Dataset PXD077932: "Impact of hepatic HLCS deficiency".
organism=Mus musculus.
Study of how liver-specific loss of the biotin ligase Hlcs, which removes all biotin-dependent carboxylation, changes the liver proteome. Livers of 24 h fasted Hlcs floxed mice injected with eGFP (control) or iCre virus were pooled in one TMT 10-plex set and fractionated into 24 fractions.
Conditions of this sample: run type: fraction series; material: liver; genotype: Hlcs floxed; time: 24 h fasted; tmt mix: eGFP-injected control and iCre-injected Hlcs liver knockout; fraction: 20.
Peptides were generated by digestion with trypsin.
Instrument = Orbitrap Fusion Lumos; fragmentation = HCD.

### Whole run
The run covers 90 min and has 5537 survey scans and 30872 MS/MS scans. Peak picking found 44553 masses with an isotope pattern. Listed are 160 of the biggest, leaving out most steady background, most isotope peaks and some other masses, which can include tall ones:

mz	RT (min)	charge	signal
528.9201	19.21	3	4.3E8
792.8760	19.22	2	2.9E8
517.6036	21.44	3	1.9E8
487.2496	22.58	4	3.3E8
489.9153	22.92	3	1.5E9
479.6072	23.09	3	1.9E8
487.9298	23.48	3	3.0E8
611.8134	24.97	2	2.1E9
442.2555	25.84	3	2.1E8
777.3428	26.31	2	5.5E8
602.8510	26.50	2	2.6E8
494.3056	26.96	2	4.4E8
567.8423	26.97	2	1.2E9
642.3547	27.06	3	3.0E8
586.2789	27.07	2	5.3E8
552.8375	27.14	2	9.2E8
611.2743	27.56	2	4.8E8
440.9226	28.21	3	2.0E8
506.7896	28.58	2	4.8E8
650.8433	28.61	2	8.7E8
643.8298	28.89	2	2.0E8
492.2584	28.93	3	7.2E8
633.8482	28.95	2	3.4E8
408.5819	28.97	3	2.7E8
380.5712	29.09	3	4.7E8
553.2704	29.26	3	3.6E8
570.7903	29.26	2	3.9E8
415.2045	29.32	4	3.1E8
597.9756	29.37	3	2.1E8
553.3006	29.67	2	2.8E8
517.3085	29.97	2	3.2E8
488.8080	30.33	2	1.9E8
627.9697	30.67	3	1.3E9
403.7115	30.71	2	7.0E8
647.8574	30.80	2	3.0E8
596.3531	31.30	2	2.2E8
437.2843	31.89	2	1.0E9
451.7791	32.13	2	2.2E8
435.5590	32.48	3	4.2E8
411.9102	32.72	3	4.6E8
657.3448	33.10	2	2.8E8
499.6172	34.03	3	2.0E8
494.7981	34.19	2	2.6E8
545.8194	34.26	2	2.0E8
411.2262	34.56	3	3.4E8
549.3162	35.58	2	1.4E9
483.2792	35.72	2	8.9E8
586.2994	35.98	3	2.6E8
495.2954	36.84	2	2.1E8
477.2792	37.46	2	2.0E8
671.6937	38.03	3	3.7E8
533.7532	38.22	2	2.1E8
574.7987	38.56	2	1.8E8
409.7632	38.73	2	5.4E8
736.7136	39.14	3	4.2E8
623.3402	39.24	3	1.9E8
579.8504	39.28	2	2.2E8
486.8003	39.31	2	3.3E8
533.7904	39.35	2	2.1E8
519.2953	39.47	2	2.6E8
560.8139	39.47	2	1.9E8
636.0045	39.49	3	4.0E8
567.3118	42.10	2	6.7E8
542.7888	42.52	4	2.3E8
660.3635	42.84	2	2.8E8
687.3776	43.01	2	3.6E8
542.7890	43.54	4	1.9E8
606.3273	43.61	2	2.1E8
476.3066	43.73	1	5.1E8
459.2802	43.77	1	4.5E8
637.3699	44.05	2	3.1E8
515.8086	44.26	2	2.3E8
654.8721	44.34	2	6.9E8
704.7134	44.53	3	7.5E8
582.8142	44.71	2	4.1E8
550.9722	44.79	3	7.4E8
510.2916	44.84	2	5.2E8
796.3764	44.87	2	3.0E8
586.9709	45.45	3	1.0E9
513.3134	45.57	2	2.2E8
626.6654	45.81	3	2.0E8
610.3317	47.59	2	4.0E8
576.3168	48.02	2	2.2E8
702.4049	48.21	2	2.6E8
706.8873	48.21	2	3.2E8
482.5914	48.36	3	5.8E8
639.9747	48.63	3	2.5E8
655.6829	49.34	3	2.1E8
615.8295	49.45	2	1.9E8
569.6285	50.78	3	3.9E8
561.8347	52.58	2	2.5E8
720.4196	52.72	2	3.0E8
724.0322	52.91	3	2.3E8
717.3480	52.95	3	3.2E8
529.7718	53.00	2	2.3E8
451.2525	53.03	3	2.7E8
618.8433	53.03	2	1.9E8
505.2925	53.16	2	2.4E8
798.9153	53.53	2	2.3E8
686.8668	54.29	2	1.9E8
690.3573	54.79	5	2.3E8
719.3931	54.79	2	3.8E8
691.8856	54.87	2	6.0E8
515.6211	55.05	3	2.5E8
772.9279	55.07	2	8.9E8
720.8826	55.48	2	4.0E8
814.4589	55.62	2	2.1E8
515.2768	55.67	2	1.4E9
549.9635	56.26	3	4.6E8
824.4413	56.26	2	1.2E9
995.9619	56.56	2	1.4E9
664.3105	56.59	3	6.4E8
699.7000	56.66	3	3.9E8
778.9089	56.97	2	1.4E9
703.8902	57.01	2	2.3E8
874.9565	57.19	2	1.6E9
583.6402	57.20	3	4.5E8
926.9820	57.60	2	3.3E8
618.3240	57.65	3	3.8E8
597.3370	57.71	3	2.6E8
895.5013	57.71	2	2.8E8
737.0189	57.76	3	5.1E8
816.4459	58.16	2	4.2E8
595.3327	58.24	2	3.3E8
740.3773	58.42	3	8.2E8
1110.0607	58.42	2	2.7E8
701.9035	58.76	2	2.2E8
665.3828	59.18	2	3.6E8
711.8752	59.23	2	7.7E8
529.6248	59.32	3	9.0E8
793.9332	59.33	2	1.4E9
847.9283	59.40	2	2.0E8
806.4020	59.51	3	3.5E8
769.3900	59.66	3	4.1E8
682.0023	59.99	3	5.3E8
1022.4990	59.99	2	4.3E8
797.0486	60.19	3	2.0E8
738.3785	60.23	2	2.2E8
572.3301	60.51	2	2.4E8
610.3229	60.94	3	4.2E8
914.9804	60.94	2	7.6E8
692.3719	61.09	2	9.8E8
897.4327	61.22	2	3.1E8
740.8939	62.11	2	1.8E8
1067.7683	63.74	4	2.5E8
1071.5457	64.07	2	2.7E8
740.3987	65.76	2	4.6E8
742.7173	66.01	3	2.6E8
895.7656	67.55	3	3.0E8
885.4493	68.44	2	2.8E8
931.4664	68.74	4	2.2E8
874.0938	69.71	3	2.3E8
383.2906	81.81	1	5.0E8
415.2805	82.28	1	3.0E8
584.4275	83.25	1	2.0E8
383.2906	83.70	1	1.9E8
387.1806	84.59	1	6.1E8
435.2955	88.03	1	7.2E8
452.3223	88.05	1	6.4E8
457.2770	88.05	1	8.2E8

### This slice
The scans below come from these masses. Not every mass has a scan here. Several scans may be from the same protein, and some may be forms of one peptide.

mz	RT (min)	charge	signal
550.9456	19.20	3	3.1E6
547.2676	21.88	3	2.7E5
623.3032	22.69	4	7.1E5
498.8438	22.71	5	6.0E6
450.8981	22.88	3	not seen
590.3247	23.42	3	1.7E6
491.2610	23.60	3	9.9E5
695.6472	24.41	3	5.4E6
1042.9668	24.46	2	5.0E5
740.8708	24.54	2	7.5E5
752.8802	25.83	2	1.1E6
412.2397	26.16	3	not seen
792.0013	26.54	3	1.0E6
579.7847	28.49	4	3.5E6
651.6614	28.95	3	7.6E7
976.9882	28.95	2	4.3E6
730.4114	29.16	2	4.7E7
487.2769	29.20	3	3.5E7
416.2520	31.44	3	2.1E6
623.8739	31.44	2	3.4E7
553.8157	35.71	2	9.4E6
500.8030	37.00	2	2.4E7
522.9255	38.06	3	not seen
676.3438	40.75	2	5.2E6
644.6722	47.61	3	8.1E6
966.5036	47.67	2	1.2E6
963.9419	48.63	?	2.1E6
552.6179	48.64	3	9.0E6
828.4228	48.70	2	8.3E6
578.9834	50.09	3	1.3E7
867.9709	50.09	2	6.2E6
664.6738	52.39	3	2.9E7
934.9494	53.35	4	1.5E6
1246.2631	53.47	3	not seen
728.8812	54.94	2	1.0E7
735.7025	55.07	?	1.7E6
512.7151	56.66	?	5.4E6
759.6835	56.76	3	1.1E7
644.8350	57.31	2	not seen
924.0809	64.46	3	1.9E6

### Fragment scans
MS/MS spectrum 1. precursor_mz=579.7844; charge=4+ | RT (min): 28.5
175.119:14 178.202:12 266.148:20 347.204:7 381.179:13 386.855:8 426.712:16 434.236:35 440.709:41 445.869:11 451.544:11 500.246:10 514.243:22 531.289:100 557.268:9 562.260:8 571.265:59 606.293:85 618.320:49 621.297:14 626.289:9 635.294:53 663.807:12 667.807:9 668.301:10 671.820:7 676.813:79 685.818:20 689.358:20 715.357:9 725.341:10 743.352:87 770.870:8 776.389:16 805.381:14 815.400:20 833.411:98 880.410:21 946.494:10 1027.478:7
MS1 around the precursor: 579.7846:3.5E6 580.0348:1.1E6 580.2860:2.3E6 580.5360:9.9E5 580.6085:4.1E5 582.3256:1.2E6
Candidate peptides:
1) [TMT6plex]-SSSDHHFNQTIGSASPSTAR	very high, 99%
From: Desmoglein-1 (DSG1, Q02413, Homo sapiens), a common contaminant
Matched peaks: {"175.119": "y1", "266.148": "y5(2+)", "347.204": "y3", "381.179": "b8(3+)", "434.236": "y4", "440.709": "b6(2+)", "514.243": "b7(2+)", "531.289": "y5", "562.260": "b8-H2O(2+)", "571.265": "b8(2+)", "606.293": "b4", "618.320": "y6", "626.289": "b9-H2O(2+)", "635.294": "b9(2+)", "676.813": "b10-H2O(2+)", "685.818": "b10(2+)", "689.358": "y7", "715.357": "a5", "725.341": "b5-H2O", "743.352": "b5", "770.870": "b12(2+)", "776.389": "y8", "805.381": "b13-H2O(2+)", "815.400": "y9-H2O", "833.411": "y9", "880.410": "b6", "946.494": "y10", "1027.478": "b7"}

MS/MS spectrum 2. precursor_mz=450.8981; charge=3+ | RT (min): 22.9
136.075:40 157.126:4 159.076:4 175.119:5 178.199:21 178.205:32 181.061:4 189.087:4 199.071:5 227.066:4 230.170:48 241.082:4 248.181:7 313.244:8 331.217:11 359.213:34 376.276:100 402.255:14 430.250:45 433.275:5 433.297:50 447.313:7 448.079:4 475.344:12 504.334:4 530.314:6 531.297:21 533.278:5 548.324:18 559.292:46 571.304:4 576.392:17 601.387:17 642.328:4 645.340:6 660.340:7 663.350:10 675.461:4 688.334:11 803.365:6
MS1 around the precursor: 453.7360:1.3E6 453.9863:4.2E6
Candidate peptides:
1) [TMT6plex]-EAEEDDGK[TMT6plex]	very high, 99%
From: High mobility group nucleosome-binding domain-containing protein 5 (Hmgn5, Q9JL35)
Matched peaks: {"230.170": "whole tag", "331.217": "a1", "359.213": "b1", "376.276": "y1", "402.255": "a2", "430.250": "b2", "433.297": "y2", "530.314": "y3-H2O", "531.297": "a3", "548.324": "y3", "559.292": "b3", "645.340": "y4-H2O", "660.340": "a4", "663.350": "y4", "688.334": "b4", "803.365": "b5"}

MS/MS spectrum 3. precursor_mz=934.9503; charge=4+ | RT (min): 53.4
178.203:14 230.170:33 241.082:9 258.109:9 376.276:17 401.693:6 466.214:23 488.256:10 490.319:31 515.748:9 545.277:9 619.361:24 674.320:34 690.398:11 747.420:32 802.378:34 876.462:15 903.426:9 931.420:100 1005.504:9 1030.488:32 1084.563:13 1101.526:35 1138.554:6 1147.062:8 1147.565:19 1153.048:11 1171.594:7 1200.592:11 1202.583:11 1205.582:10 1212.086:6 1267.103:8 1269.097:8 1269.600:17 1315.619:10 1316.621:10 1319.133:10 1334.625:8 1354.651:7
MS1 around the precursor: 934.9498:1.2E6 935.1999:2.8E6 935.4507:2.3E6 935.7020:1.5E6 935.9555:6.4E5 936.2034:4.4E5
Candidate peptides:
1) [TMT6plex]-EEGEQEVAVDEGSDENK[TMT6plex]VEAEEEGAENK[TMT6plex]	very high, 99%
From: High mobility group nucleosome-binding domain-containing protein 5 (Hmgn5, Q9JL35)
Matched peaks: {"230.170": "whole tag", "258.109": "int(EQ)", "376.276": "y1", "488.256": "b2", "490.319": "y2", "545.277": "b3", "619.361": "y3", "674.320": "b4", "690.398": "y4", "747.420": "y5", "802.378": "b5", "876.462": "y6", "903.426": "a6", "931.420": "b6", "1005.504": "y7", "1030.488": "b7", "1101.526": "b8", "1138.554": "y17-NH3(2+)", "1147.062": "y17(2+)", "1147.565": "y17(2+) M+1", "1200.592": "b9", "1202.583": "y18-H2O(2+)", "1205.582": "y9", "1269.097": "y19(2+)", "1269.600": "y19(2+) M+1", "1315.619": "b10", "1316.621": "y10-H2O", "1334.625": "y10"}

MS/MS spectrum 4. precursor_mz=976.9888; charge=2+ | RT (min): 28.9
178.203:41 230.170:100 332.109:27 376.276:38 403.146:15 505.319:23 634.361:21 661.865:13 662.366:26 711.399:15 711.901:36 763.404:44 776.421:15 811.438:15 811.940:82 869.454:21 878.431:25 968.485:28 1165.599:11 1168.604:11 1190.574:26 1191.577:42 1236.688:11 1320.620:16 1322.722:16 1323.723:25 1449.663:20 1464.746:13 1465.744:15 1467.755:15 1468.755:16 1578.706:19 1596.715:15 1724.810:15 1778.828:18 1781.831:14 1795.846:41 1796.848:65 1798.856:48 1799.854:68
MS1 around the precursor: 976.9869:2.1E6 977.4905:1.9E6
Candidate peptides:
1) SEDAEVSK[TMT6plex]DEEEK[TMT6plex]	very high, 99%
From: High mobility group nucleosome-binding domain-containing protein 5 (Hmgn5, Q9JL35)
Matched peaks: {"230.170": "whole tag", "332.109": "b3", "376.276": "y1", "403.146": "b4", "505.319": "y2", "634.361": "y3", "661.865": "y7(2+)", "711.399": "y8(2+)", "763.404": "y4", "811.438": "y10(2+)", "878.431": "y5", "968.485": "p-NH3(2+)", "1190.574": "b9", "1322.722": "y7", "1323.723": "y7 M+1"}

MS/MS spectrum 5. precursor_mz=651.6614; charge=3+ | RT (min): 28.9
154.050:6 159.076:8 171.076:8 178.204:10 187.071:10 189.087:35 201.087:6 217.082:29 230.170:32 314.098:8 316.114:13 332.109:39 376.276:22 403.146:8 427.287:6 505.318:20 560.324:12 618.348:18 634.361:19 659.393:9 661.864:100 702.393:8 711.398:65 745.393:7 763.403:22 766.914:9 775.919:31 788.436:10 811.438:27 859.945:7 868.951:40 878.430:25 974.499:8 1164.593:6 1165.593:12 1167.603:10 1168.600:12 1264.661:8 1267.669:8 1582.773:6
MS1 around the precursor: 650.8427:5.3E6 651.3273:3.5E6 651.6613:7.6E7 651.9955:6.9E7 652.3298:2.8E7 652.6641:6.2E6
Same neutral mass as scan 4, in a different charge state and at about the same time. Recurring here: that scan's y1, y2, y3, y4, y5, y7(2+), y8(2+) and y10(2+).
Candidate peptides:
1) SEDAEVSK[TMT6plex]DEEEK[TMT6plex]	very high, 99%
From: High mobility group nucleosome-binding domain-containing protein 5 (Hmgn5, Q9JL35)
Matched peaks: {"159.076": "int(DA-CO)", "187.071": "int(DA)", "189.087": "a2", "201.087": "int(AE)", "217.082": "b2", "230.170": "whole tag", "314.098": "b3-H2O", "316.114": "int(EDA)", "332.109": "b3", "376.276": "y1", "403.146": "b4", "505.318": "y2", "560.324": "int(SK[TMT6plex]D)", "618.348": "y6(2+)", "634.361": "y3", "659.393": "int(VSK[TMT6plex]D)", "661.864": "y7(2+)", "702.393": "y8-H2O(2+)", "711.398": "y8(2+)", "745.393": "y4-H2O", "763.403": "y4", "766.914": "y9-H2O(2+)", "775.919": "y9(2+)", "811.438": "y10(2+)", "859.945": "y11-H2O(2+)", "868.951": "y11(2+)", "878.430": "y5"}

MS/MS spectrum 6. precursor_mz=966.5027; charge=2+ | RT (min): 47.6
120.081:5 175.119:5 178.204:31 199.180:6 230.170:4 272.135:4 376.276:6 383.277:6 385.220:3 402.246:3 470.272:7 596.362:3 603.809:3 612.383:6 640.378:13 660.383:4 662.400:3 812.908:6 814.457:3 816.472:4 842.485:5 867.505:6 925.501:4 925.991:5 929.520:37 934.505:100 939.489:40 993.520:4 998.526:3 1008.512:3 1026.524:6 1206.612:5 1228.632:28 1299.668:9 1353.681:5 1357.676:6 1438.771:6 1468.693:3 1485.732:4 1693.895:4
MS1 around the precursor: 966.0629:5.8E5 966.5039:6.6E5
Candidate peptides:
1) IIRQEPSDSPM[Oxidation]FIINR	high, 85%
2) something unlisted	very low, 15%
From: Desmoglein-1 (DSG1, Q02413, Homo sapiens) (or a close relative), a common contaminant
Matched peaks: {"120.081": "imm F", "175.119": "y1", "199.180": "a2", "272.135": "y2-NH3", "383.277": "b3", "385.220": "y3-NH3", "402.246": "y3", "612.383": "a5", "640.378": "b5", "662.400": "y5", "842.485": "y7-CH4SO", "929.520": "y8-CH4SO", "934.505": "p-CH4SO(2+)", "939.489": "b8", "993.520": "y8", "998.526": "a9", "1008.512": "b9-H2O", "1026.524": "b9", "1206.612": "b11-CH4SO", "1228.632": "y11-CH4SO", "1353.681": "b12-CH4SO", "1357.676": "y12-CH4SO", "1485.732": "y13-CH4SO", "1693.895": "b15-CH4SO"}

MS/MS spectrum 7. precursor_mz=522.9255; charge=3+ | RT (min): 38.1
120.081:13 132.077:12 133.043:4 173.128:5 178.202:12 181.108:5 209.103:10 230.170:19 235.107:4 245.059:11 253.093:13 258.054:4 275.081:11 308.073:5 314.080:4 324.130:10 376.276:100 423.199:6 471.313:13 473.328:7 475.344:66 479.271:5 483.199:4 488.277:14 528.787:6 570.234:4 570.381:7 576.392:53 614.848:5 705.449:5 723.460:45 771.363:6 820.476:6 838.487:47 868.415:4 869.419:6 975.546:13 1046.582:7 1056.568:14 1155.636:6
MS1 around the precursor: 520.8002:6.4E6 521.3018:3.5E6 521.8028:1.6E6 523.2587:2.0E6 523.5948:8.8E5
Candidate peptides:
1) NC[Carbamidomethyl]M[Oxidation]VAHDFTVK[TMT6plex]	very high, 99%
From: Insulin receptor (Insr, P15208)
Matched peaks: {"120.081": "imm F", "133.043": "imm C(cam)", "181.108": "int(AH-CO)", "209.103": "int(AH)", "230.170": "whole tag", "253.093": "int(HD)", "258.054": "b2-NH3", "275.081": "b2", "308.073": "int(C[Carbamidomethyl]M[Oxidation])", "324.130": "int(AHD)", "376.276": "y1", "423.199": "int(VAHD)", "475.344": "y2", "479.271": "y6-H2O(2+)", "488.277": "y6(2+)", "576.392": "y3", "705.449": "y4-H2O", "723.460": "y4", "820.476": "y5-H2O", "838.487": "y5", "975.546": "y6", "1046.582": "y7"}

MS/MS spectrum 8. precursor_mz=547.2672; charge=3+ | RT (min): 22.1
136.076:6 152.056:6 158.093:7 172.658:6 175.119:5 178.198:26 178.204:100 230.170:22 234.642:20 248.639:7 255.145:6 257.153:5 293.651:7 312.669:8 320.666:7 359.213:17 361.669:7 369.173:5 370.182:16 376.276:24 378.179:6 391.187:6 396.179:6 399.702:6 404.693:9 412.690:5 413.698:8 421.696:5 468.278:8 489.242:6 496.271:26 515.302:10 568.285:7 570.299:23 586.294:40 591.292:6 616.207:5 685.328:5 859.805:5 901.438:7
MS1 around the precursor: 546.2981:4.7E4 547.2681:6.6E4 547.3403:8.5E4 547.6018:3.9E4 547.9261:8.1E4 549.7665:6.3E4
Candidate peptides:
1) [TMT6plex]-EHQDSLDPNSP[Oxidation]R	very low, 30%
2) [TMT6plex]-EHQDSLDP[Oxidation]NSPR	very low, 30%
3) something unlisted	low, 40%
From: Cytochrome P450 2F2 (Cyp2f2, P33267), if the peptide is right
Matched peaks (first sequence): {"136.076": "y2-NH3(2+)", "158.093": "y1-NH3", "175.119": "y1", "230.170": "whole tag", "248.639": "b2(2+)", "293.651": "y5(2+)", "312.669": "b3(2+)", "359.213": "b1", "361.669": "b4-NH3(2+)", "370.182": "b4(2+)", "404.693": "b5-H2O(2+)", "413.698": "b5(2+)", "468.278": "a2", "489.242": "y4", "496.271": "b2", "568.285": "y5-H2O", "586.294": "y5", "901.438": "y8"}

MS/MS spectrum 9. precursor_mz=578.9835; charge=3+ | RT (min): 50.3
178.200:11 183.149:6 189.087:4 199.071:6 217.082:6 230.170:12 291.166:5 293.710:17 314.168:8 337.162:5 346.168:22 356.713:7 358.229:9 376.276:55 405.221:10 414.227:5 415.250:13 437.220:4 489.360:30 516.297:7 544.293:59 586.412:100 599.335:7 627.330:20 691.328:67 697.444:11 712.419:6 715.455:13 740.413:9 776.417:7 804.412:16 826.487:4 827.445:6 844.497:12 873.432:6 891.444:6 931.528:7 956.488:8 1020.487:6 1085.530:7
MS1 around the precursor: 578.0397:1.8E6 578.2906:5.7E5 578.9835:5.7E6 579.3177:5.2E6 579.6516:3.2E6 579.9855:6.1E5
Candidate peptides:
1) [TMT6plex]-GAGEM[Oxidation]LSEEPLK[TMT6plex]	very high, 99%
From: Endoplasmic reticulum aminopeptidase 1 (Erap1, Q9EQH2)
Matched peaks: {"189.087": "int(SE-CO)", "199.071": "int(SE-H2O)", "217.082": "int(SE)", "230.170": "whole tag", "293.710": "y3(2+)", "358.229": "b2", "376.276": "y1", "415.250": "b3", "489.360": "y2", "516.297": "a4", "544.293": "b4", "586.412": "y3", "627.330": "b5-CH4SO", "691.328": "b5", "697.444": "y4-H2O", "715.455": "y4", "740.413": "b6-CH4SO", "776.417": "a6", "804.412": "b6", "826.487": "y5-H2O", "827.445": "b7-CH4SO", "844.497": "y5", "873.432": "b7-H2O", "891.444": "b7", "931.528": "y6", "956.488": "b8-CH4SO", "1020.487": "b8", "1085.530": "b9-CH4SO"}

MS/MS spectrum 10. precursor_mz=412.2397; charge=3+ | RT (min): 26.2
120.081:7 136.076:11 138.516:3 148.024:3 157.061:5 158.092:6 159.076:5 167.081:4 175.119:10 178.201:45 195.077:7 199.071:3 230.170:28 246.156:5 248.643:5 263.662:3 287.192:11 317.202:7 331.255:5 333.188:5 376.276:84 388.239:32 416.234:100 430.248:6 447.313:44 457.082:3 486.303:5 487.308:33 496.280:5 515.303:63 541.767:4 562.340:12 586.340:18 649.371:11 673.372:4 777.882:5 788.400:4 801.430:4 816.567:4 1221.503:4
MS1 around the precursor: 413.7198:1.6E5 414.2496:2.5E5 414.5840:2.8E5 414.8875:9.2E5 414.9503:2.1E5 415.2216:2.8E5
Candidate peptides:
1) [TMT6plex]-GEVASDAK[TMT6plex]	very high, 99%
From: Galectin-1 (Lgals1, P16045)
Matched peaks: {"159.076": "int(AS)", "230.170": "whole tag", "287.192": "b1", "376.276": "y1", "388.239": "a2", "416.234": "b2", "447.313": "y2", "487.308": "a3", "515.303": "b3", "562.340": "y3", "586.340": "b4", "649.371": "y4", "673.372": "b5", "788.400": "b6"}

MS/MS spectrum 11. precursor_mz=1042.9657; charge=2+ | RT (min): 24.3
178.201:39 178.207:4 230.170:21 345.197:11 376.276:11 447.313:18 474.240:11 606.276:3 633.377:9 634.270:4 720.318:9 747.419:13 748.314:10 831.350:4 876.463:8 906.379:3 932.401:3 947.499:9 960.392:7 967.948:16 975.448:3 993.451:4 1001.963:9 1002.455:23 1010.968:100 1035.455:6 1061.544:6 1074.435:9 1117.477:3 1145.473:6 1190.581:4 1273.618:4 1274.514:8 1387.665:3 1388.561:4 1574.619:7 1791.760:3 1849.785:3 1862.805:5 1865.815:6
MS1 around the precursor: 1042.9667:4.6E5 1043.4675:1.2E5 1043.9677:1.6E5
Candidate peptides:
1) [TMT6plex]-DEC[Carbamidomethyl]NM[Oxidation]ENAENGEAK[TMT6plex]	very high, 99%
From: High mobility group nucleosome-binding domain-containing protein 5 (Hmgn5, Q9JL35)
Matched peaks: {"230.170": "whole tag", "345.197": "b1", "376.276": "y1", "447.313": "y2", "474.240": "b2", "606.276": "a3", "633.377": "y4", "634.270": "b3", "720.318": "a4", "747.419": "y5", "748.314": "b4", "831.350": "b5-CH4SO", "876.463": "y6", "947.499": "y7", "960.392": "b6-CH4SO", "1010.968": "p-CH4SO(2+)", "1061.544": "y8", "1074.435": "b7-CH4SO", "1145.473": "b8-CH4SO", "1190.581": "y9", "1273.618": "y10-CH4SO", "1274.514": "b9-CH4SO", "1387.665": "y11-CH4SO", "1388.561": "b10-CH4SO", "1574.619": "b12-CH4SO"}

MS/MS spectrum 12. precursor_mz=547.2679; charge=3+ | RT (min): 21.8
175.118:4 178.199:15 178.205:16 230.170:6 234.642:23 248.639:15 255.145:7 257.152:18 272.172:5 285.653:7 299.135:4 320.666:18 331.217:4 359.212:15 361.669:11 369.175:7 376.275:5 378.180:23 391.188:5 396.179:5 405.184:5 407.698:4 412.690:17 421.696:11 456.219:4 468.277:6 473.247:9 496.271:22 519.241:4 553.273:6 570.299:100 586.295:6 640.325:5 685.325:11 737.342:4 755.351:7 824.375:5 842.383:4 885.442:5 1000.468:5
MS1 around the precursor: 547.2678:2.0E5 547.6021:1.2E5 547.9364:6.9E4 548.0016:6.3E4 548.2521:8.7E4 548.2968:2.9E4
Candidate peptides: unknown

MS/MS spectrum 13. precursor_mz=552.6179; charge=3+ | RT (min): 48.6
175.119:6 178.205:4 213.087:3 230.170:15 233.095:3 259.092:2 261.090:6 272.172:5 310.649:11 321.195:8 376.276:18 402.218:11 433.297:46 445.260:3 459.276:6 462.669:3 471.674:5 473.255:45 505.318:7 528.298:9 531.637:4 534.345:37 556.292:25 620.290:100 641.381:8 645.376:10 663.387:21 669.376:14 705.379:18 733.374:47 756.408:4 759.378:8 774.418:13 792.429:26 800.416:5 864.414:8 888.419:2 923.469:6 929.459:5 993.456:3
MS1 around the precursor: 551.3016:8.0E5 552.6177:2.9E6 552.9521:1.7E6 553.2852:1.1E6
Candidate peptides:
1) [TMT6plex]-GDAM[Oxidation]IMEETGK[TMT6plex]	very high, 99%
From: Proliferation-associated protein 2G4 (Pa2g4, P50580)
Matched peaks: {"230.170": "whole tag", "233.095": "int(ME-CO)", "259.092": "int(EE)", "261.090": "int(ME)", "376.276": "y1", "402.218": "b2", "433.297": "y2", "445.260": "a3", "473.255": "b3", "534.345": "y3", "556.292": "b4-CH4SO", "620.290": "b4", "645.376": "y4-H2O", "663.387": "y4", "669.376": "b5-CH4SO", "705.379": "a5", "733.374": "b5", "774.418": "y5-H2O", "792.429": "y5", "800.416": "b6-CH4SO", "864.414": "b6", "923.469": "y6", "929.459": "b7-CH4SO", "993.456": "b7"}

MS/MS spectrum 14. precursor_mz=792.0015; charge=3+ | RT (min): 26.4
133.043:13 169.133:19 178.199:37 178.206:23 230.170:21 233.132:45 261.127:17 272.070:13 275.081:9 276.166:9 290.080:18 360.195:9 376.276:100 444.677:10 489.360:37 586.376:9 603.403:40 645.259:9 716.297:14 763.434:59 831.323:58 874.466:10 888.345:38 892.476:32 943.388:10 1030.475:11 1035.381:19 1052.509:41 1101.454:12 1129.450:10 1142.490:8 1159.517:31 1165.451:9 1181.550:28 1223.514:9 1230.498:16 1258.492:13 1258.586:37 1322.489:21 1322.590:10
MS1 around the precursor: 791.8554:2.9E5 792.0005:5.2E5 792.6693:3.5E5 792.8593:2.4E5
Candidate peptides:
1) GSDRDGGADGM[Oxidation]SAEC[Carbamidomethyl]EC[Carbamidomethyl]NIK[TMT6plex]	very high, 99%
From: Desmoglein-1 (DSG1, Q02413, Homo sapiens), a common contaminant
Matched peaks: {"133.043": "imm C(cam)", "230.170": "whole tag", "272.070": "int(EC[Carbamidomethyl]-H2O)", "275.081": "int(C[Carbamidomethyl]N)", "290.080": "int(EC[Carbamidomethyl])", "376.276": "y1", "444.677": "b10(2+)", "489.360": "y2", "586.376": "y3-NH3", "603.403": "y3", "645.259": "b7", "716.297": "b8", "763.434": "y4", "831.323": "b9", "874.466": "y5-H2O", "888.345": "b10", "892.476": "y5", "1035.381": "b11", "1052.509": "y6", "1129.450": "b13-CH4SO", "1181.550": "y7", "1258.492": "b14-CH4SO", "1322.489": "b14", "1322.590": "y9-NH3"}

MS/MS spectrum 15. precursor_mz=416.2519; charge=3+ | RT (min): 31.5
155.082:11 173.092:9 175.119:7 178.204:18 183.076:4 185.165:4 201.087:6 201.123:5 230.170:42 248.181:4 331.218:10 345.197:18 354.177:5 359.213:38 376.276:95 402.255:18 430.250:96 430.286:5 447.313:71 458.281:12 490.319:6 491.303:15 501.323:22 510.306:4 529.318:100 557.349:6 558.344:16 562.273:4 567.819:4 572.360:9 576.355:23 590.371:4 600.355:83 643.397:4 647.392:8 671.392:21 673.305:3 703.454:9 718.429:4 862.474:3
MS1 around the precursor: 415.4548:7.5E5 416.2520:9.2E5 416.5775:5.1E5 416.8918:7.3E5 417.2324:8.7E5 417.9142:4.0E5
Candidate peptides:
1) [TMT6plex]-EAVAAEAK[TMT6plex]	very high, 99%
From: High mobility group nucleosome-binding domain-containing protein 5 (Hmgn5, Q9JL35)
Matched peaks: {"173.092": "int(AE-CO)", "183.076": "int(AE-H2O)", "201.087": "int(AE)", "230.170": "whole tag", "331.218": "a1", "359.213": "b1", "376.276": "y1", "402.255": "a2", "430.250": "b2", "430.286": "y2-NH3", "447.313": "y2", "501.323": "a3", "529.318": "b3", "558.344": "y3-H2O", "572.360": "a4", "576.355": "y3", "600.355": "b4", "643.397": "a5", "647.392": "y4", "671.392": "b5", "718.429": "y5"}

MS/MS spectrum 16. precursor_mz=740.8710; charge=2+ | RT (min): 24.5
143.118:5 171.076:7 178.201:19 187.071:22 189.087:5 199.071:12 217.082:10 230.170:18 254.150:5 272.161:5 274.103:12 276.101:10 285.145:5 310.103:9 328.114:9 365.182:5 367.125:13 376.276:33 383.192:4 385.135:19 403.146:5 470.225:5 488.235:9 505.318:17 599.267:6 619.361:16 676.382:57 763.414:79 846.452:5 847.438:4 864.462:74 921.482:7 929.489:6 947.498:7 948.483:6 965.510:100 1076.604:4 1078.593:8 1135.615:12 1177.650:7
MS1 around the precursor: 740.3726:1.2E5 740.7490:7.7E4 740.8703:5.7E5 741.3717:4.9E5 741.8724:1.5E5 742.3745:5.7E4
Candidate peptides:
1) ESEGLTTSGNEK[TMT6plex]	very high, 99%
From: Tyrosine-protein phosphatase non-receptor type 12 (Ptpn12, P35831)
Matched peaks: {"187.071": "int(EG)", "189.087": "a2", "199.071": "b2-H2O", "217.082": "b2", "230.170": "whole tag", "254.150": "int(GLT-H2O)", "272.161": "int(GLT)", "274.103": "int(SEG)", "328.114": "b3-H2O", "376.276": "y1", "385.135": "b4-H2O", "403.146": "b4", "505.318": "y2", "599.267": "b6-H2O", "619.361": "y3", "676.382": "y4", "763.414": "y5", "846.452": "y6-H2O", "847.438": "y6-NH3", "864.462": "y6", "947.498": "y7-H2O", "948.483": "y7-NH3", "965.510": "y7", "1078.593": "y8", "1135.615": "y9"}

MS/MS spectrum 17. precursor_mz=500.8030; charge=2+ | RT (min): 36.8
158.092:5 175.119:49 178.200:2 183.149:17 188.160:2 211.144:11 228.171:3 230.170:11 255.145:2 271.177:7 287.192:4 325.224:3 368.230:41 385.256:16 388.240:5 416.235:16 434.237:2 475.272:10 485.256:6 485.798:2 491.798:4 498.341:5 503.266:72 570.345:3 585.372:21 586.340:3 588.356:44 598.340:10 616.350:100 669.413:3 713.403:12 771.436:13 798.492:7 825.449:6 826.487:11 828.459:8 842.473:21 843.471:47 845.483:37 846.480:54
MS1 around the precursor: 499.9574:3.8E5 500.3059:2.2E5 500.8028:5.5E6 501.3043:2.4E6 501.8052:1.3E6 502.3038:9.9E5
Candidate peptides:
1) [TMT6plex]-GESIPIR	very high, 99%
From: Vacuolar protein sorting-associated protein 26B (Vps26b, Q8C0E2) (or a close relative)
Matched peaks: {"158.092": "y1-NH3", "175.119": "y1", "183.149": "int(IP-CO)", "211.144": "int(IP)", "230.170": "whole tag", "271.177": "y2-NH3", "287.192": "b1", "368.230": "y3-NH3", "385.256": "y3", "388.240": "a2", "416.235": "b2", "475.272": "a3", "485.256": "b3-H2O", "491.798": "p-H2O(2+)", "498.341": "y4", "503.266": "b3", "585.372": "y5", "588.356": "a4", "598.340": "b4-H2O", "616.350": "b4", "713.403": "b5", "798.492": "a6", "826.487": "b6"}

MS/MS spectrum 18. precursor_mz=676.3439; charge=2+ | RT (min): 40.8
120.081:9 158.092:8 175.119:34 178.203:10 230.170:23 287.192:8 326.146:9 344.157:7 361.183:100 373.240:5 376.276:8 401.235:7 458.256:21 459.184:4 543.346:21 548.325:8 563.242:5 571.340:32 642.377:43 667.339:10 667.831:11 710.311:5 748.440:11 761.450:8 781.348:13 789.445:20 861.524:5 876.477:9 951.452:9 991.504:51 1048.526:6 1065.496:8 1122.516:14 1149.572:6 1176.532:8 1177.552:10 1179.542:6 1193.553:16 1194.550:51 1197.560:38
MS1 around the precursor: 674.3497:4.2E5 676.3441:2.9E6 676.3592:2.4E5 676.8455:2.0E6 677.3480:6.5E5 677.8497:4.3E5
Candidate peptides:
1) [TMT6plex]-GNGIAFSDGER	very high, 99%
From: Cytochrome P450 2F2 (Cyp2f2, P33267)
Matched peaks: {"120.081": "imm F", "158.092": "y1-NH3", "175.119": "y1", "230.170": "whole tag", "287.192": "b1", "344.157": "y3-NH3", "361.183": "y3", "373.240": "a2", "401.235": "b2", "458.256": "b3", "459.184": "y4-NH3", "543.346": "a4", "563.242": "y5", "571.340": "b4", "642.377": "b5", "667.339": "p-H2O(2+)", "667.831": "p-NH3(2+)", "710.311": "y6", "761.450": "a6", "781.348": "y7", "789.445": "b6", "876.477": "b7", "951.452": "y9", "991.504": "b8", "1048.526": "b9", "1065.496": "y10"}

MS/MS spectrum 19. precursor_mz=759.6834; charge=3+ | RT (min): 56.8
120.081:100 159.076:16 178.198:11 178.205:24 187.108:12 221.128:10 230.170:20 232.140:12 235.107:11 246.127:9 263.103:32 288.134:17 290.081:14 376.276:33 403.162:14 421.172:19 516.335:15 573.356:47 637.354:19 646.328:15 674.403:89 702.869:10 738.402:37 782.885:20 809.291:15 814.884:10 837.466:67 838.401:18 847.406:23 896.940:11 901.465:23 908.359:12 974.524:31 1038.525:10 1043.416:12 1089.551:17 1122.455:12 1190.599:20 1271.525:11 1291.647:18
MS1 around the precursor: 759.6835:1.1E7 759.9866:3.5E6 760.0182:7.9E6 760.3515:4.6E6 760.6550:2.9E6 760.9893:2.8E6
Candidate peptides:
1) GTFDVEC[Carbamidomethyl]LTTDHYTGGM[Oxidation]K[TMT6plex]	high, 90%
From: Ceruloplasmin (Cp, Q61147)
Matched peaks: {"120.081": "imm F", "159.076": "b2", "230.170": "whole tag", "288.134": "b3-H2O", "376.276": "y1", "403.162": "b4-H2O", "421.172": "b4", "516.335": "y3-CH4SO", "573.356": "y4-CH4SO", "637.354": "y4", "674.403": "y5-CH4SO", "738.402": "y5", "782.885": "y12-CH4SO(2+)", "814.884": "y12(2+)", "837.466": "y6-CH4SO", "901.465": "y6", "974.524": "y7-CH4SO", "1038.525": "y7", "1089.551": "y8-CH4SO", "1190.599": "y9-CH4SO", "1291.647": "y10-CH4SO"}

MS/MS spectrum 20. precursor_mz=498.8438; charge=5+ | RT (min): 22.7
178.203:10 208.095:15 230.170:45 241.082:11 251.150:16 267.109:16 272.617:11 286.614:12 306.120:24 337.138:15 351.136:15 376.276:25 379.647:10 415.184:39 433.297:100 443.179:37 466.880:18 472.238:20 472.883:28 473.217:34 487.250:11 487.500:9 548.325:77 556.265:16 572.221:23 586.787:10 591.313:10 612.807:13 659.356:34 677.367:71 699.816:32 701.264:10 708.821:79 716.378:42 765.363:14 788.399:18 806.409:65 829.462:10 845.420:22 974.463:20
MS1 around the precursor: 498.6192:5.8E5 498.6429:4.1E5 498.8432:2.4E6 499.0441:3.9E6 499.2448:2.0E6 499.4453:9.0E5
Candidate peptides:
1) EGHHEEGGK[TMT6plex]EDLHEEDGK[TMT6plex]	high, 90%
From: High mobility group nucleosome-binding domain-containing protein 5 (Hmgn5, Q9JL35)
Matched peaks: {"230.170": "whole tag", "251.150": "int(LH)", "267.109": "int(HE)", "286.614": "b5-H2O(2+)", "306.120": "b3-H2O", "351.136": "b6-H2O(2+)", "376.276": "y1", "379.647": "b7-H2O(2+)", "433.297": "y2", "443.179": "b4-H2O", "472.238": "y6(2+)", "548.325": "y3", "572.221": "b5-H2O", "586.787": "b9-H2O(2+)", "591.313": "y12(3+)", "659.356": "y4-H2O", "677.367": "y4", "701.264": "b6-H2O", "708.821": "b11-H2O(2+)", "765.363": "b12-H2O(2+)", "788.399": "y5-H2O", "806.409": "y5"}

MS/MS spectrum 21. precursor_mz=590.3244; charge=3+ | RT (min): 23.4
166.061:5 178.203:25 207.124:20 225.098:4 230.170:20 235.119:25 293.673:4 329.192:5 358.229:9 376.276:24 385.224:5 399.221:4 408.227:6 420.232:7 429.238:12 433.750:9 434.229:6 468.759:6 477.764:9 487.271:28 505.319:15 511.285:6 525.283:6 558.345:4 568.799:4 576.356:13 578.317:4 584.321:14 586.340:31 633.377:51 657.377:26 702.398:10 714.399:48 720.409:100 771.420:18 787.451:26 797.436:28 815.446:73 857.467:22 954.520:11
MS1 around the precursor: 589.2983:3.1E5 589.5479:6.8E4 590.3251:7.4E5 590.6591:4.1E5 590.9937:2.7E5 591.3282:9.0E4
Candidate peptides:
1) [TMT6plex]-QEVAGTPHSGAEK[TMT6plex]	very high, 99%
From: Tyrosine-protein phosphatase non-receptor type 12 (Ptpn12, P35831)
Matched peaks: {"207.124": "int(PH-CO)", "225.098": "int(HS)", "230.170": "whole tag", "235.119": "int(PH)", "358.229": "b1", "376.276": "y1", "420.232": "y6-H2O(2+)", "429.238": "y6(2+)", "468.759": "y7-H2O(2+)", "477.764": "y7(2+)", "487.271": "b2", "505.319": "y2", "525.283": "b8(2+)", "558.345": "a3", "568.799": "b9(2+)", "576.356": "y3", "584.321": "p-H2O(3+)", "586.340": "b3", "633.377": "y4", "657.377": "b4", "702.398": "y5-H2O", "714.399": "b5", "720.409": "y5", "787.451": "a6", "797.436": "b6-H2O", "815.446": "b6", "857.467": "y6", "954.520": "y7"}

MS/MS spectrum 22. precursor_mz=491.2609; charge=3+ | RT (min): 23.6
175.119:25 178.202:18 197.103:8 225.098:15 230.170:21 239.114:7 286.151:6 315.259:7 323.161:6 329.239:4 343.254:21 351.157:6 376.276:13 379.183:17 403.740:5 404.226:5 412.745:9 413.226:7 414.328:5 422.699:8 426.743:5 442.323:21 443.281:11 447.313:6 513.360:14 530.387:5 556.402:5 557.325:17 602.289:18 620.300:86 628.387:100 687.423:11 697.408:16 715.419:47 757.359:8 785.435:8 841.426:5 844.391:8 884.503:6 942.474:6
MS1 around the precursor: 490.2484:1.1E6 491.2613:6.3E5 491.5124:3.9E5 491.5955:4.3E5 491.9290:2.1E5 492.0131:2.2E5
Candidate peptides:
1) [TMT6plex]-LVADSHESTQR	very high, 99%
From: Proteasome activator complex subunit 4 (Psme4, Q5SSW2)
Matched peaks: {"175.119": "y1", "197.103": "int(SH-CO)", "225.098": "int(SH)", "230.170": "whole tag", "286.151": "y2-NH3", "315.259": "a1", "343.254": "b1", "379.183": "y6(2+)", "404.226": "y3", "414.328": "a2", "422.699": "y7(2+)", "426.743": "b6(2+)", "442.323": "b2", "513.360": "b3", "602.289": "y5-H2O", "620.300": "y5", "628.387": "b4", "687.423": "a5", "697.408": "b5-H2O", "715.419": "b5", "757.359": "y6", "844.391": "y7"}

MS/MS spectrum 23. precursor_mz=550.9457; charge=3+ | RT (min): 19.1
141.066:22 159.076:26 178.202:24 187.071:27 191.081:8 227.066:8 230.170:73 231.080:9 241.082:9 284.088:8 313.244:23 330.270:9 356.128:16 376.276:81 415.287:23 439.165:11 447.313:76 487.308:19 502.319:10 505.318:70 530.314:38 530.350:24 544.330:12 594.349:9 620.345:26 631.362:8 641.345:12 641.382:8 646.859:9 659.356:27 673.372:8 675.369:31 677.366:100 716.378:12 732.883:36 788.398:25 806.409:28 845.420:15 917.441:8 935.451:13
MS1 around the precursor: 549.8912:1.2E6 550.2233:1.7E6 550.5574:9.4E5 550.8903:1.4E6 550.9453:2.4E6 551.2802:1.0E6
Candidate peptides:
1) GEDGK[TMT6plex]EEGDEK[TMT6plex]	very high, 99%
From: High mobility group nucleosome-binding domain-containing protein 5 (Hmgn5, Q9JL35)
Matched peaks: {"159.076": "a2", "187.071": "b2", "230.170": "whole tag", "284.088": "b3-H2O", "376.276": "y1", "415.287": "int(GK[TMT6plex])", "487.308": "y2-H2O", "505.318": "y2", "530.314": "int(DGK[TMT6plex])", "544.330": "int(GK[TMT6plex]E)", "620.345": "y3", "646.859": "y7(2+)", "659.356": "y4-H2O", "673.372": "int(GK[TMT6plex]EE)", "675.369": "y8(2+)", "677.366": "y4", "716.378": "b5", "732.883": "y9(2+)", "788.398": "y5-H2O", "806.409": "y5", "845.420": "b6", "917.441": "y6-H2O", "935.451": "y6"}

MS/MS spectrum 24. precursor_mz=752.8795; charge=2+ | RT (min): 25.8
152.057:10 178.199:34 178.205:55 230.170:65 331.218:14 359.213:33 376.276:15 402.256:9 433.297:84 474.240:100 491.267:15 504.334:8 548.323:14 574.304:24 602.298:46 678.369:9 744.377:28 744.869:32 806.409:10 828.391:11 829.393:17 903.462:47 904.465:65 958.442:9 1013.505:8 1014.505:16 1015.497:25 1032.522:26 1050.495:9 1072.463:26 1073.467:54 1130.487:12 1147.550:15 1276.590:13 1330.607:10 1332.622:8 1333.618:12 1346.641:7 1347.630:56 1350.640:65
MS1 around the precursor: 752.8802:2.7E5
Candidate peptides:
1) [TMT6plex]-EDQPEEDGK[TMT6plex]	very high, 99%
From: High mobility group nucleosome-binding domain-containing protein 5 (Hmgn5, Q9JL35)
Matched peaks: {"230.170": "whole tag", "331.218": "a1", "359.213": "b1", "376.276": "y1", "433.297": "y2", "474.240": "b2", "548.323": "y3", "574.304": "a3", "602.298": "b3", "806.409": "y5", "828.391": "b5", "903.462": "y6", "1013.505": "y7-H2O", "1072.463": "b7"}

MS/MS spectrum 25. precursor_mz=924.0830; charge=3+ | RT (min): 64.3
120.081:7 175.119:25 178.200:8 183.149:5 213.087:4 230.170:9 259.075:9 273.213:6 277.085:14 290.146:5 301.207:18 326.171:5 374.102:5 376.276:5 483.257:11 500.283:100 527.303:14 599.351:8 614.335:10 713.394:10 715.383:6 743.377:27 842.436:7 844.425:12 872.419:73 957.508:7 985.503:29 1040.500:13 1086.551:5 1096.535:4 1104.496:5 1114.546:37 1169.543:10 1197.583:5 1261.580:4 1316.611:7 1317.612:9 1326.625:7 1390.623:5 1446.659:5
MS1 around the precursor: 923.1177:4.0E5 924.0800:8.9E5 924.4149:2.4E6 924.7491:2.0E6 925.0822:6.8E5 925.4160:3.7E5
Candidate peptides:
1) [TMT6plex]-APESEELEM[Oxidation]EFEDM[Oxidation]ENVPLDR	very high, 99%
From: Insulin receptor (Insr, P15208)
Matched peaks: {"120.081": "imm F", "175.119": "y1", "230.170": "whole tag", "259.075": "int(EM[Oxidation]-H2O)", "273.213": "a1", "277.085": "int(EM[Oxidation])", "290.146": "y2", "301.207": "b1", "326.171": "int(PLD)", "483.257": "y4-NH3", "500.283": "y4", "527.303": "b3", "599.351": "y5", "614.335": "b4", "713.394": "y6", "715.383": "a5", "743.377": "b5", "842.436": "y7", "844.425": "a6", "872.419": "b6", "957.508": "a7", "985.503": "b7", "1040.500": "y9-CH4SO", "1086.551": "a8", "1096.535": "b8-H2O", "1104.496": "y9", "1114.546": "b8", "1169.543": "y10-CH4SO", "1197.583": "b9-CH4SO", "1261.580": "b9", "1316.611": "y11-CH4SO", "1317.612": "y11-CH4SO M+1", "1326.625": "b10-CH4SO", "1390.623": "b10"}

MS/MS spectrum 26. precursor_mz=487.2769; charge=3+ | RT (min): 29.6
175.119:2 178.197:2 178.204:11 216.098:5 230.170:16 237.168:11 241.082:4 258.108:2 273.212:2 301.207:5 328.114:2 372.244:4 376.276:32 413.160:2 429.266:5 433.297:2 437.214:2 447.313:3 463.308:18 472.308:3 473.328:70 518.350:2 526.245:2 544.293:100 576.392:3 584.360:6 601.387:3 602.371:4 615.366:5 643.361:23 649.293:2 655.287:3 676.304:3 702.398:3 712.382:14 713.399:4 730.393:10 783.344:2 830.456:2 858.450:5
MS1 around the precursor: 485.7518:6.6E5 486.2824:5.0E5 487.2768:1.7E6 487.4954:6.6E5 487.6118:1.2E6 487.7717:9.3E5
Candidate peptides:
1) [TMT6plex]-AAGDVSQEPK[TMT6plex]	very high, 99%
From: High mobility group nucleosome-binding domain-containing protein 5 (Hmgn5, Q9JL35)
Matched peaks: {"216.098": "int(SQ)", "230.170": "whole tag", "237.168": "y2(2+)", "258.108": "int(QE)", "273.212": "a1", "301.207": "b1", "372.244": "b2", "376.276": "y1", "429.266": "b3", "473.328": "y2", "544.293": "b4", "584.360": "y3-H2O", "602.371": "y3", "615.366": "a5", "643.361": "b5", "702.398": "a6", "712.382": "b6-H2O", "713.399": "y4-NH3", "730.393": "b6", "830.456": "a7", "858.450": "b7"}

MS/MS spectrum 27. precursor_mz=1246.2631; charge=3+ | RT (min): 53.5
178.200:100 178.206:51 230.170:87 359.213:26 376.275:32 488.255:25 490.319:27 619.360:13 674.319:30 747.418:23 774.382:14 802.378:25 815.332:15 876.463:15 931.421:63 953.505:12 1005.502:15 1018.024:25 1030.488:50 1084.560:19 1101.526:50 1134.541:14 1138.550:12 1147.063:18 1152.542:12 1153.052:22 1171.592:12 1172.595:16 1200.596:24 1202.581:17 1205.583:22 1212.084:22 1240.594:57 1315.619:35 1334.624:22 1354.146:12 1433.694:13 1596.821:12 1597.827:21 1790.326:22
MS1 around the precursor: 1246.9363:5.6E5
Same neutral mass as scan 3, at another charge and at about the same time. Shared peaks include scan 3's y2, y3, y5, y6, y7, y9, y10 and y17(2+).
Candidate peptides:
1) [TMT6plex]-EEGEQEVAVDEGSDENK[TMT6plex]VEAEEEGAENK[TMT6plex]	very high, 99%
From: High mobility group nucleosome-binding domain-containing protein 5 (Hmgn5, Q9JL35)
Matched peaks: {"230.170": "whole tag", "359.213": "b1", "376.275": "y1", "488.255": "b2", "490.319": "y2", "619.360": "y3", "674.319": "b4", "747.418": "y5", "774.382": "a5", "802.378": "b5", "876.463": "y6", "931.421": "b6", "1005.502": "y7", "1030.488": "b7", "1101.526": "b8", "1134.541": "y8", "1138.550": "y17-NH3(2+)", "1147.063": "y17(2+)", "1152.542": "b17(2+)", "1153.052": "b17(2+) M+1", "1172.595": "a9", "1200.596": "b9", "1202.581": "y18-H2O(2+)", "1205.583": "y9", "1240.594": "p-NH3(3+)", "1315.619": "b10", "1334.624": "y10", "1354.146": "y21(2+)", "1433.694": "y11"}

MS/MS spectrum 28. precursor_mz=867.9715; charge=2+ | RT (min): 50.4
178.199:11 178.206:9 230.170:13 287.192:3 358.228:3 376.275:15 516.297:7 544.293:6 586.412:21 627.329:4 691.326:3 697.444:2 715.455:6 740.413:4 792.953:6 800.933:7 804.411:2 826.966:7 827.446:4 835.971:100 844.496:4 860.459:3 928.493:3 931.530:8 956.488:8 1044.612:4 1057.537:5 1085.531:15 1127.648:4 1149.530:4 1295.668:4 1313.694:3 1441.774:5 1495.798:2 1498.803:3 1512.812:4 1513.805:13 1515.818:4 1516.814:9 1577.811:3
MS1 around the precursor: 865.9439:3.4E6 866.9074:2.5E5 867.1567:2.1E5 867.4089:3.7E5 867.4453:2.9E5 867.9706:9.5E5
The same neutral mass as scan 9, at another charge and at about the same time. Shared peaks include that scan's b4, b5, b6, y1, y3, y4, y5 and y6.
Candidate peptides:
1) [TMT6plex]-GAGEM[Oxidation]LSEEPLK[TMT6plex]	very high, 99%
From: Endoplasmic reticulum aminopeptidase 1 (Erap1, Q9EQH2)
Matched peaks: {"230.170": "whole tag", "287.192": "b1", "358.228": "b2", "376.275": "y1", "516.297": "a4", "544.293": "b4", "586.412": "y3", "627.329": "b5-CH4SO", "691.326": "b5", "697.444": "y4-H2O", "715.455": "y4", "740.413": "b6-CH4SO", "804.411": "b6", "827.446": "b7-CH4SO", "835.971": "p-CH4SO(2+)", "844.496": "y5", "931.530": "y6", "956.488": "b8-CH4SO", "1044.612": "y7", "1085.531": "b9-CH4SO", "1127.648": "y8-CH4SO", "1149.530": "b9", "1295.668": "b11-CH4SO"}

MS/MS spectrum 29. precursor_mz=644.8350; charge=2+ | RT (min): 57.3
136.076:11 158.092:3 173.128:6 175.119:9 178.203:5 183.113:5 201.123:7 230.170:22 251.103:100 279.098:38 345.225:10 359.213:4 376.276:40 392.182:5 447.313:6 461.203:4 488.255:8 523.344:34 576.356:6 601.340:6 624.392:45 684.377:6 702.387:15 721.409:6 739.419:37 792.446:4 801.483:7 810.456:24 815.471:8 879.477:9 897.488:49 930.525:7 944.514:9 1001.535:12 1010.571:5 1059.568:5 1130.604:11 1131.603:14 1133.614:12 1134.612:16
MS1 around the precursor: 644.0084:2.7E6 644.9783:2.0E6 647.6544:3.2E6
Candidate peptides:
1) DYLSADTFK[TMT6plex]	very high, 99%
From: Endoplasmic reticulum aminopeptidase 1 (Erap1, Q9EQH2)
Matched peaks: {"136.076": "imm Y", "173.128": "int(LS-CO)", "183.113": "int(LS-H2O)", "201.123": "int(LS)", "230.170": "whole tag", "251.103": "a2", "279.098": "b2", "376.276": "y1", "392.182": "b3", "461.203": "b4-H2O", "523.344": "y2", "624.392": "y3", "721.409": "y4-H2O", "739.419": "y4", "792.446": "y5-H2O", "810.456": "y5", "879.477": "y6-H2O", "897.488": "y6", "1010.571": "y7"}

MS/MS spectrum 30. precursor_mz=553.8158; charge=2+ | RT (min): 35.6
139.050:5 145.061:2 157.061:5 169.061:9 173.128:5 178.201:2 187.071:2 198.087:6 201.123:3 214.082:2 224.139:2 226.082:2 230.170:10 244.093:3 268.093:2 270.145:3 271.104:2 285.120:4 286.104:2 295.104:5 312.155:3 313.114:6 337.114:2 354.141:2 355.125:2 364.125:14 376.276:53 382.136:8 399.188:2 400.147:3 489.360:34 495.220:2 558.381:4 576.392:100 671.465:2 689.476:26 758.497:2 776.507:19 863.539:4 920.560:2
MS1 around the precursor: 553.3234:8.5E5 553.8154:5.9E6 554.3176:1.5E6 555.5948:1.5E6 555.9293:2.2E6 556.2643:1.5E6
Candidate peptides:
1) EGGSSLSIK[TMT6plex]	very high, 99%
From: Insulin receptor (Insr, P15208)
Matched peaks: {"145.061": "int(GS)", "169.061": "b2-H2O", "173.128": "int(SL-CO)", "187.071": "b2", "201.123": "int(SL)", "226.082": "b3-H2O", "230.170": "whole tag", "244.093": "b3", "313.114": "b4-H2O", "376.276": "y1", "400.147": "b5-H2O", "489.360": "y2", "558.381": "y3-H2O", "576.392": "y3", "671.465": "y4-H2O", "689.476": "y4", "758.497": "y5-H2O", "776.507": "y5", "863.539": "y6", "920.560": "y7"}

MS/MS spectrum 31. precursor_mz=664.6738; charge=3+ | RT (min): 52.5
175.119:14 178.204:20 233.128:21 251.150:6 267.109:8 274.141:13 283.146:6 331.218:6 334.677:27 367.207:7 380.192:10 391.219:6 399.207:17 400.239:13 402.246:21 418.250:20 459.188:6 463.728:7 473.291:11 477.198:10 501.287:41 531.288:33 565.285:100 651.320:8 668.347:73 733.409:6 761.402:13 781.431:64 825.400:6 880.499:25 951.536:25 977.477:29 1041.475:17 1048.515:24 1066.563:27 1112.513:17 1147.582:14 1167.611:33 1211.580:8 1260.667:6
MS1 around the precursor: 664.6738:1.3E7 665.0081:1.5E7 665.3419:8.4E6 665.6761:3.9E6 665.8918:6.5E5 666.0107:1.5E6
Candidate peptides:
1) [TMT6plex]-TSM[Oxidation]PYTDAVIHEVQR	very high, 99%
From: Cytochrome P450 2F2 (Cyp2f2, P33267)
Matched peaks: {"175.119": "y1", "251.150": "int(IH)", "267.109": "int(HE)", "331.218": "b1", "334.677": "y5(2+)", "380.192": "int(IHE)", "391.219": "y6(2+)", "400.239": "b2-H2O", "402.246": "y3", "418.250": "b2", "477.198": "int(PYTD)", "501.287": "b3-CH4SO", "531.288": "y4", "565.285": "b3", "651.320": "y5-NH3", "668.347": "y5", "761.402": "b5-CH4SO", "781.431": "y6", "825.400": "b5", "880.499": "y7", "951.536": "y8", "977.477": "b7-CH4SO", "1041.475": "b7", "1048.515": "b8-CH4SO", "1066.563": "y9", "1112.513": "b8", "1147.582": "b9-CH4SO", "1167.611": "y10", "1211.580": "b9", "1260.667": "b10-CH4SO"}

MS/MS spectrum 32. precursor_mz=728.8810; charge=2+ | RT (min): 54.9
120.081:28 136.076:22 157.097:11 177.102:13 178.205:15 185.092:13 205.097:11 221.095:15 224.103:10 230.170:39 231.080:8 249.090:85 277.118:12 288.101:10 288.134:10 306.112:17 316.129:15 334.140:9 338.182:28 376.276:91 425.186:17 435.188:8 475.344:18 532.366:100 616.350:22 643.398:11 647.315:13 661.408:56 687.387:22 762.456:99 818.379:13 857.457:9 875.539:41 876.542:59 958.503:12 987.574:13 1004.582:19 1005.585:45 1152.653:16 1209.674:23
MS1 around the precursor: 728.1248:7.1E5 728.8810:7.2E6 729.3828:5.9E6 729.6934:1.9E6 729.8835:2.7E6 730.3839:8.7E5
Candidate peptides:
1) M[Oxidation]TGFELTEGVK[TMT6plex]	very high, 99%
From: Desmoglein-1 (DSG1, Q02413, Homo sapiens), a common contaminant
Matched peaks: {"120.081": "imm F", "157.097": "int(GV)", "177.102": "int(GF-CO)", "185.092": "b2-CH4SO", "205.097": "int(GF)", "221.095": "a2", "230.170": "whole tag", "231.080": "b2-H2O", "249.090": "b2", "277.118": "int(FE)", "288.101": "b3-H2O", "306.112": "b3", "316.129": "int(GFE-H2O)", "334.140": "int(GFE)", "376.276": "y1", "435.188": "int(TGFE)", "475.344": "y2", "532.366": "y3", "643.398": "y4-H2O", "661.408": "y4", "762.456": "y5", "875.539": "y6", "1004.582": "y7"}

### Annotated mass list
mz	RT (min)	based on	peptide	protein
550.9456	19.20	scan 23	GEDGK[TMT6plex]EEGDEK[TMT6plex]	Hmgn5
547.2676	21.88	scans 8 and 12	[TMT6plex]-EHQDSLDPNSP[Oxidation]R (only a guess)	Cyp2f2, if the peptide is right
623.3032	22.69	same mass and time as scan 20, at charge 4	EGHHEEGGK[TMT6plex]EDLHEEDGK[TMT6plex]	Hmgn5
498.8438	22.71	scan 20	EGHHEEGGK[TMT6plex]EDLHEEDGK[TMT6plex]	Hmgn5
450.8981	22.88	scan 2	[TMT6plex]-EAEEDDGK[TMT6plex]	Hmgn5
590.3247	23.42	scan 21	[TMT6plex]-QEVAGTPHSGAEK[TMT6plex]	Ptpn12
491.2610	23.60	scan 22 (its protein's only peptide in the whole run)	[TMT6plex]-LVADSHESTQR	Psme4 (rests on one peptide)
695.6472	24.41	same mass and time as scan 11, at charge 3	[TMT6plex]-DEC[Carbamidomethyl]NM[Oxidation]ENAENGEAK[TMT6plex]	Hmgn5
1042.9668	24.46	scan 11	[TMT6plex]-DEC[Carbamidomethyl]NM[Oxidation]ENAENGEAK[TMT6plex]	Hmgn5
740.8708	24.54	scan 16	ESEGLTTSGNEK[TMT6plex]	Ptpn12
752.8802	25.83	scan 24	[TMT6plex]-EDQPEEDGK[TMT6plex]	Hmgn5
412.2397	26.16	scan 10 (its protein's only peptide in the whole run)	[TMT6plex]-GEVASDAK[TMT6plex]	Lgals1 (rests on one peptide)
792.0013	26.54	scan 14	GSDRDGGADGM[Oxidation]SAEC[Carbamidomethyl]EC[Carbamidomethyl]NIK[TMT6plex]	DSG1 of Homo sapiens, a contaminant
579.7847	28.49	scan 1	[TMT6plex]-SSSDHHFNQTIGSASPSTAR	DSG1 of Homo sapiens, a contaminant
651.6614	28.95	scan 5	SEDAEVSK[TMT6plex]DEEEK[TMT6plex]	Hmgn5
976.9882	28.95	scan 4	SEDAEVSK[TMT6plex]DEEEK[TMT6plex]	Hmgn5
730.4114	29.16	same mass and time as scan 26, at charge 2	[TMT6plex]-AAGDVSQEPK[TMT6plex]	Hmgn5
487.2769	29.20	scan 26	[TMT6plex]-AAGDVSQEPK[TMT6plex]	Hmgn5
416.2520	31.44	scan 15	[TMT6plex]-EAVAAEAK[TMT6plex]	Hmgn5
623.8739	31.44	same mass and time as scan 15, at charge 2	[TMT6plex]-EAVAAEAK[TMT6plex]	Hmgn5
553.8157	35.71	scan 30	EGGSSLSIK[TMT6plex]	Insr
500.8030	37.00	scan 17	[TMT6plex]-GESIPIR	Vps26b (or a close relative)
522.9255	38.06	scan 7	NC[Carbamidomethyl]M[Oxidation]VAHDFTVK[TMT6plex]	Insr
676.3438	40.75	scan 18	[TMT6plex]-GNGIAFSDGER	Cyp2f2
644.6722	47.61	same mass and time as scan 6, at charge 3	IIRQEPSDSPM[Oxidation]FIINR	DSG1 of Homo sapiens (or a close relative), a contaminant
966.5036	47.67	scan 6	IIRQEPSDSPM[Oxidation]FIINR	DSG1 of Homo sapiens (or a close relative), a contaminant
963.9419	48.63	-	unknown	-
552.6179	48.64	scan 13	[TMT6plex]-GDAM[Oxidation]IMEETGK[TMT6plex]	Pa2g4
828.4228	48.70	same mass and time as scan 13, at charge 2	[TMT6plex]-GDAM[Oxidation]IMEETGK[TMT6plex]	Pa2g4
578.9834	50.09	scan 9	[TMT6plex]-GAGEM[Oxidation]LSEEPLK[TMT6plex]	Erap1
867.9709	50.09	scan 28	[TMT6plex]-GAGEM[Oxidation]LSEEPLK[TMT6plex]	Erap1
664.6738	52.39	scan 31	[TMT6plex]-TSM[Oxidation]PYTDAVIHEVQR	Cyp2f2
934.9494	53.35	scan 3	[TMT6plex]-EEGEQEVAVDEGSDENK[TMT6plex]VEAEEEGAENK[TMT6plex]	Hmgn5
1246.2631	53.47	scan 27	[TMT6plex]-EEGEQEVAVDEGSDENK[TMT6plex]VEAEEEGAENK[TMT6plex]	Hmgn5
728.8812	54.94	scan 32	M[Oxidation]TGFELTEGVK[TMT6plex]	DSG1 of Homo sapiens, a contaminant
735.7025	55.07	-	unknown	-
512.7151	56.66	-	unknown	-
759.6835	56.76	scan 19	GTFDVEC[Carbamidomethyl]LTTDHYTGGM[Oxidation]K[TMT6plex]	Cp
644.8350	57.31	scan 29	DYLSADTFK[TMT6plex]	Erap1
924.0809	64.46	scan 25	[TMT6plex]-APESEELEM[Oxidation]EFEDM[Oxidation]ENVPLDR	Insr

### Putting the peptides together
- Scans 1, 6, 14 and 32: 4 peptides of Desmoglein-1 (DSG1, Q02413, Homo sapiens), a common contaminant. These scans cover residues 198-213, 239-258, 651-661 and 1017-1036 of its 1049 residues. 1 of the peptides could also come from a close relative.
- Scans 2, 3, 4, 5, 11, 15, 20, 23, 24, 26 and 27: 9 peptides of High mobility group nucleosome-binding domain-containing protein 5 (Hmgn5, Q9JL35). These scans cover residues 6-15, 70-83, 114-121, 167-179, 185-195, 218-225, 318-326, 336-353 and 364-391 of its 406 residues.
- Scans 7, 25 and 30: 3 peptides of Insulin receptor (Insr, P15208). These scans cover residues 1154-1164, 1301-1321 and 1334-1342 of its 1372 residues.
- Scans 9, 28 and 29: 2 peptides of Endoplasmic reticulum aminopeptidase 1 (Erap1, Q9EQH2). These scans cover residues 99-110 and 439-447 of its 930 residues.
- Scans 16 and 21: 2 peptides of Tyrosine-protein phosphatase non-receptor type 12 (Ptpn12, P35831). These scans cover residues 653-665 and 709-720 of its 775 residues.
- Scans 18 and 31: 2 peptides of Cytochrome P450 2F2 (Cyp2f2, P33267). These scans cover residues 110-120 and 344-358 of its 491 residues. Scan 8 may belong here too.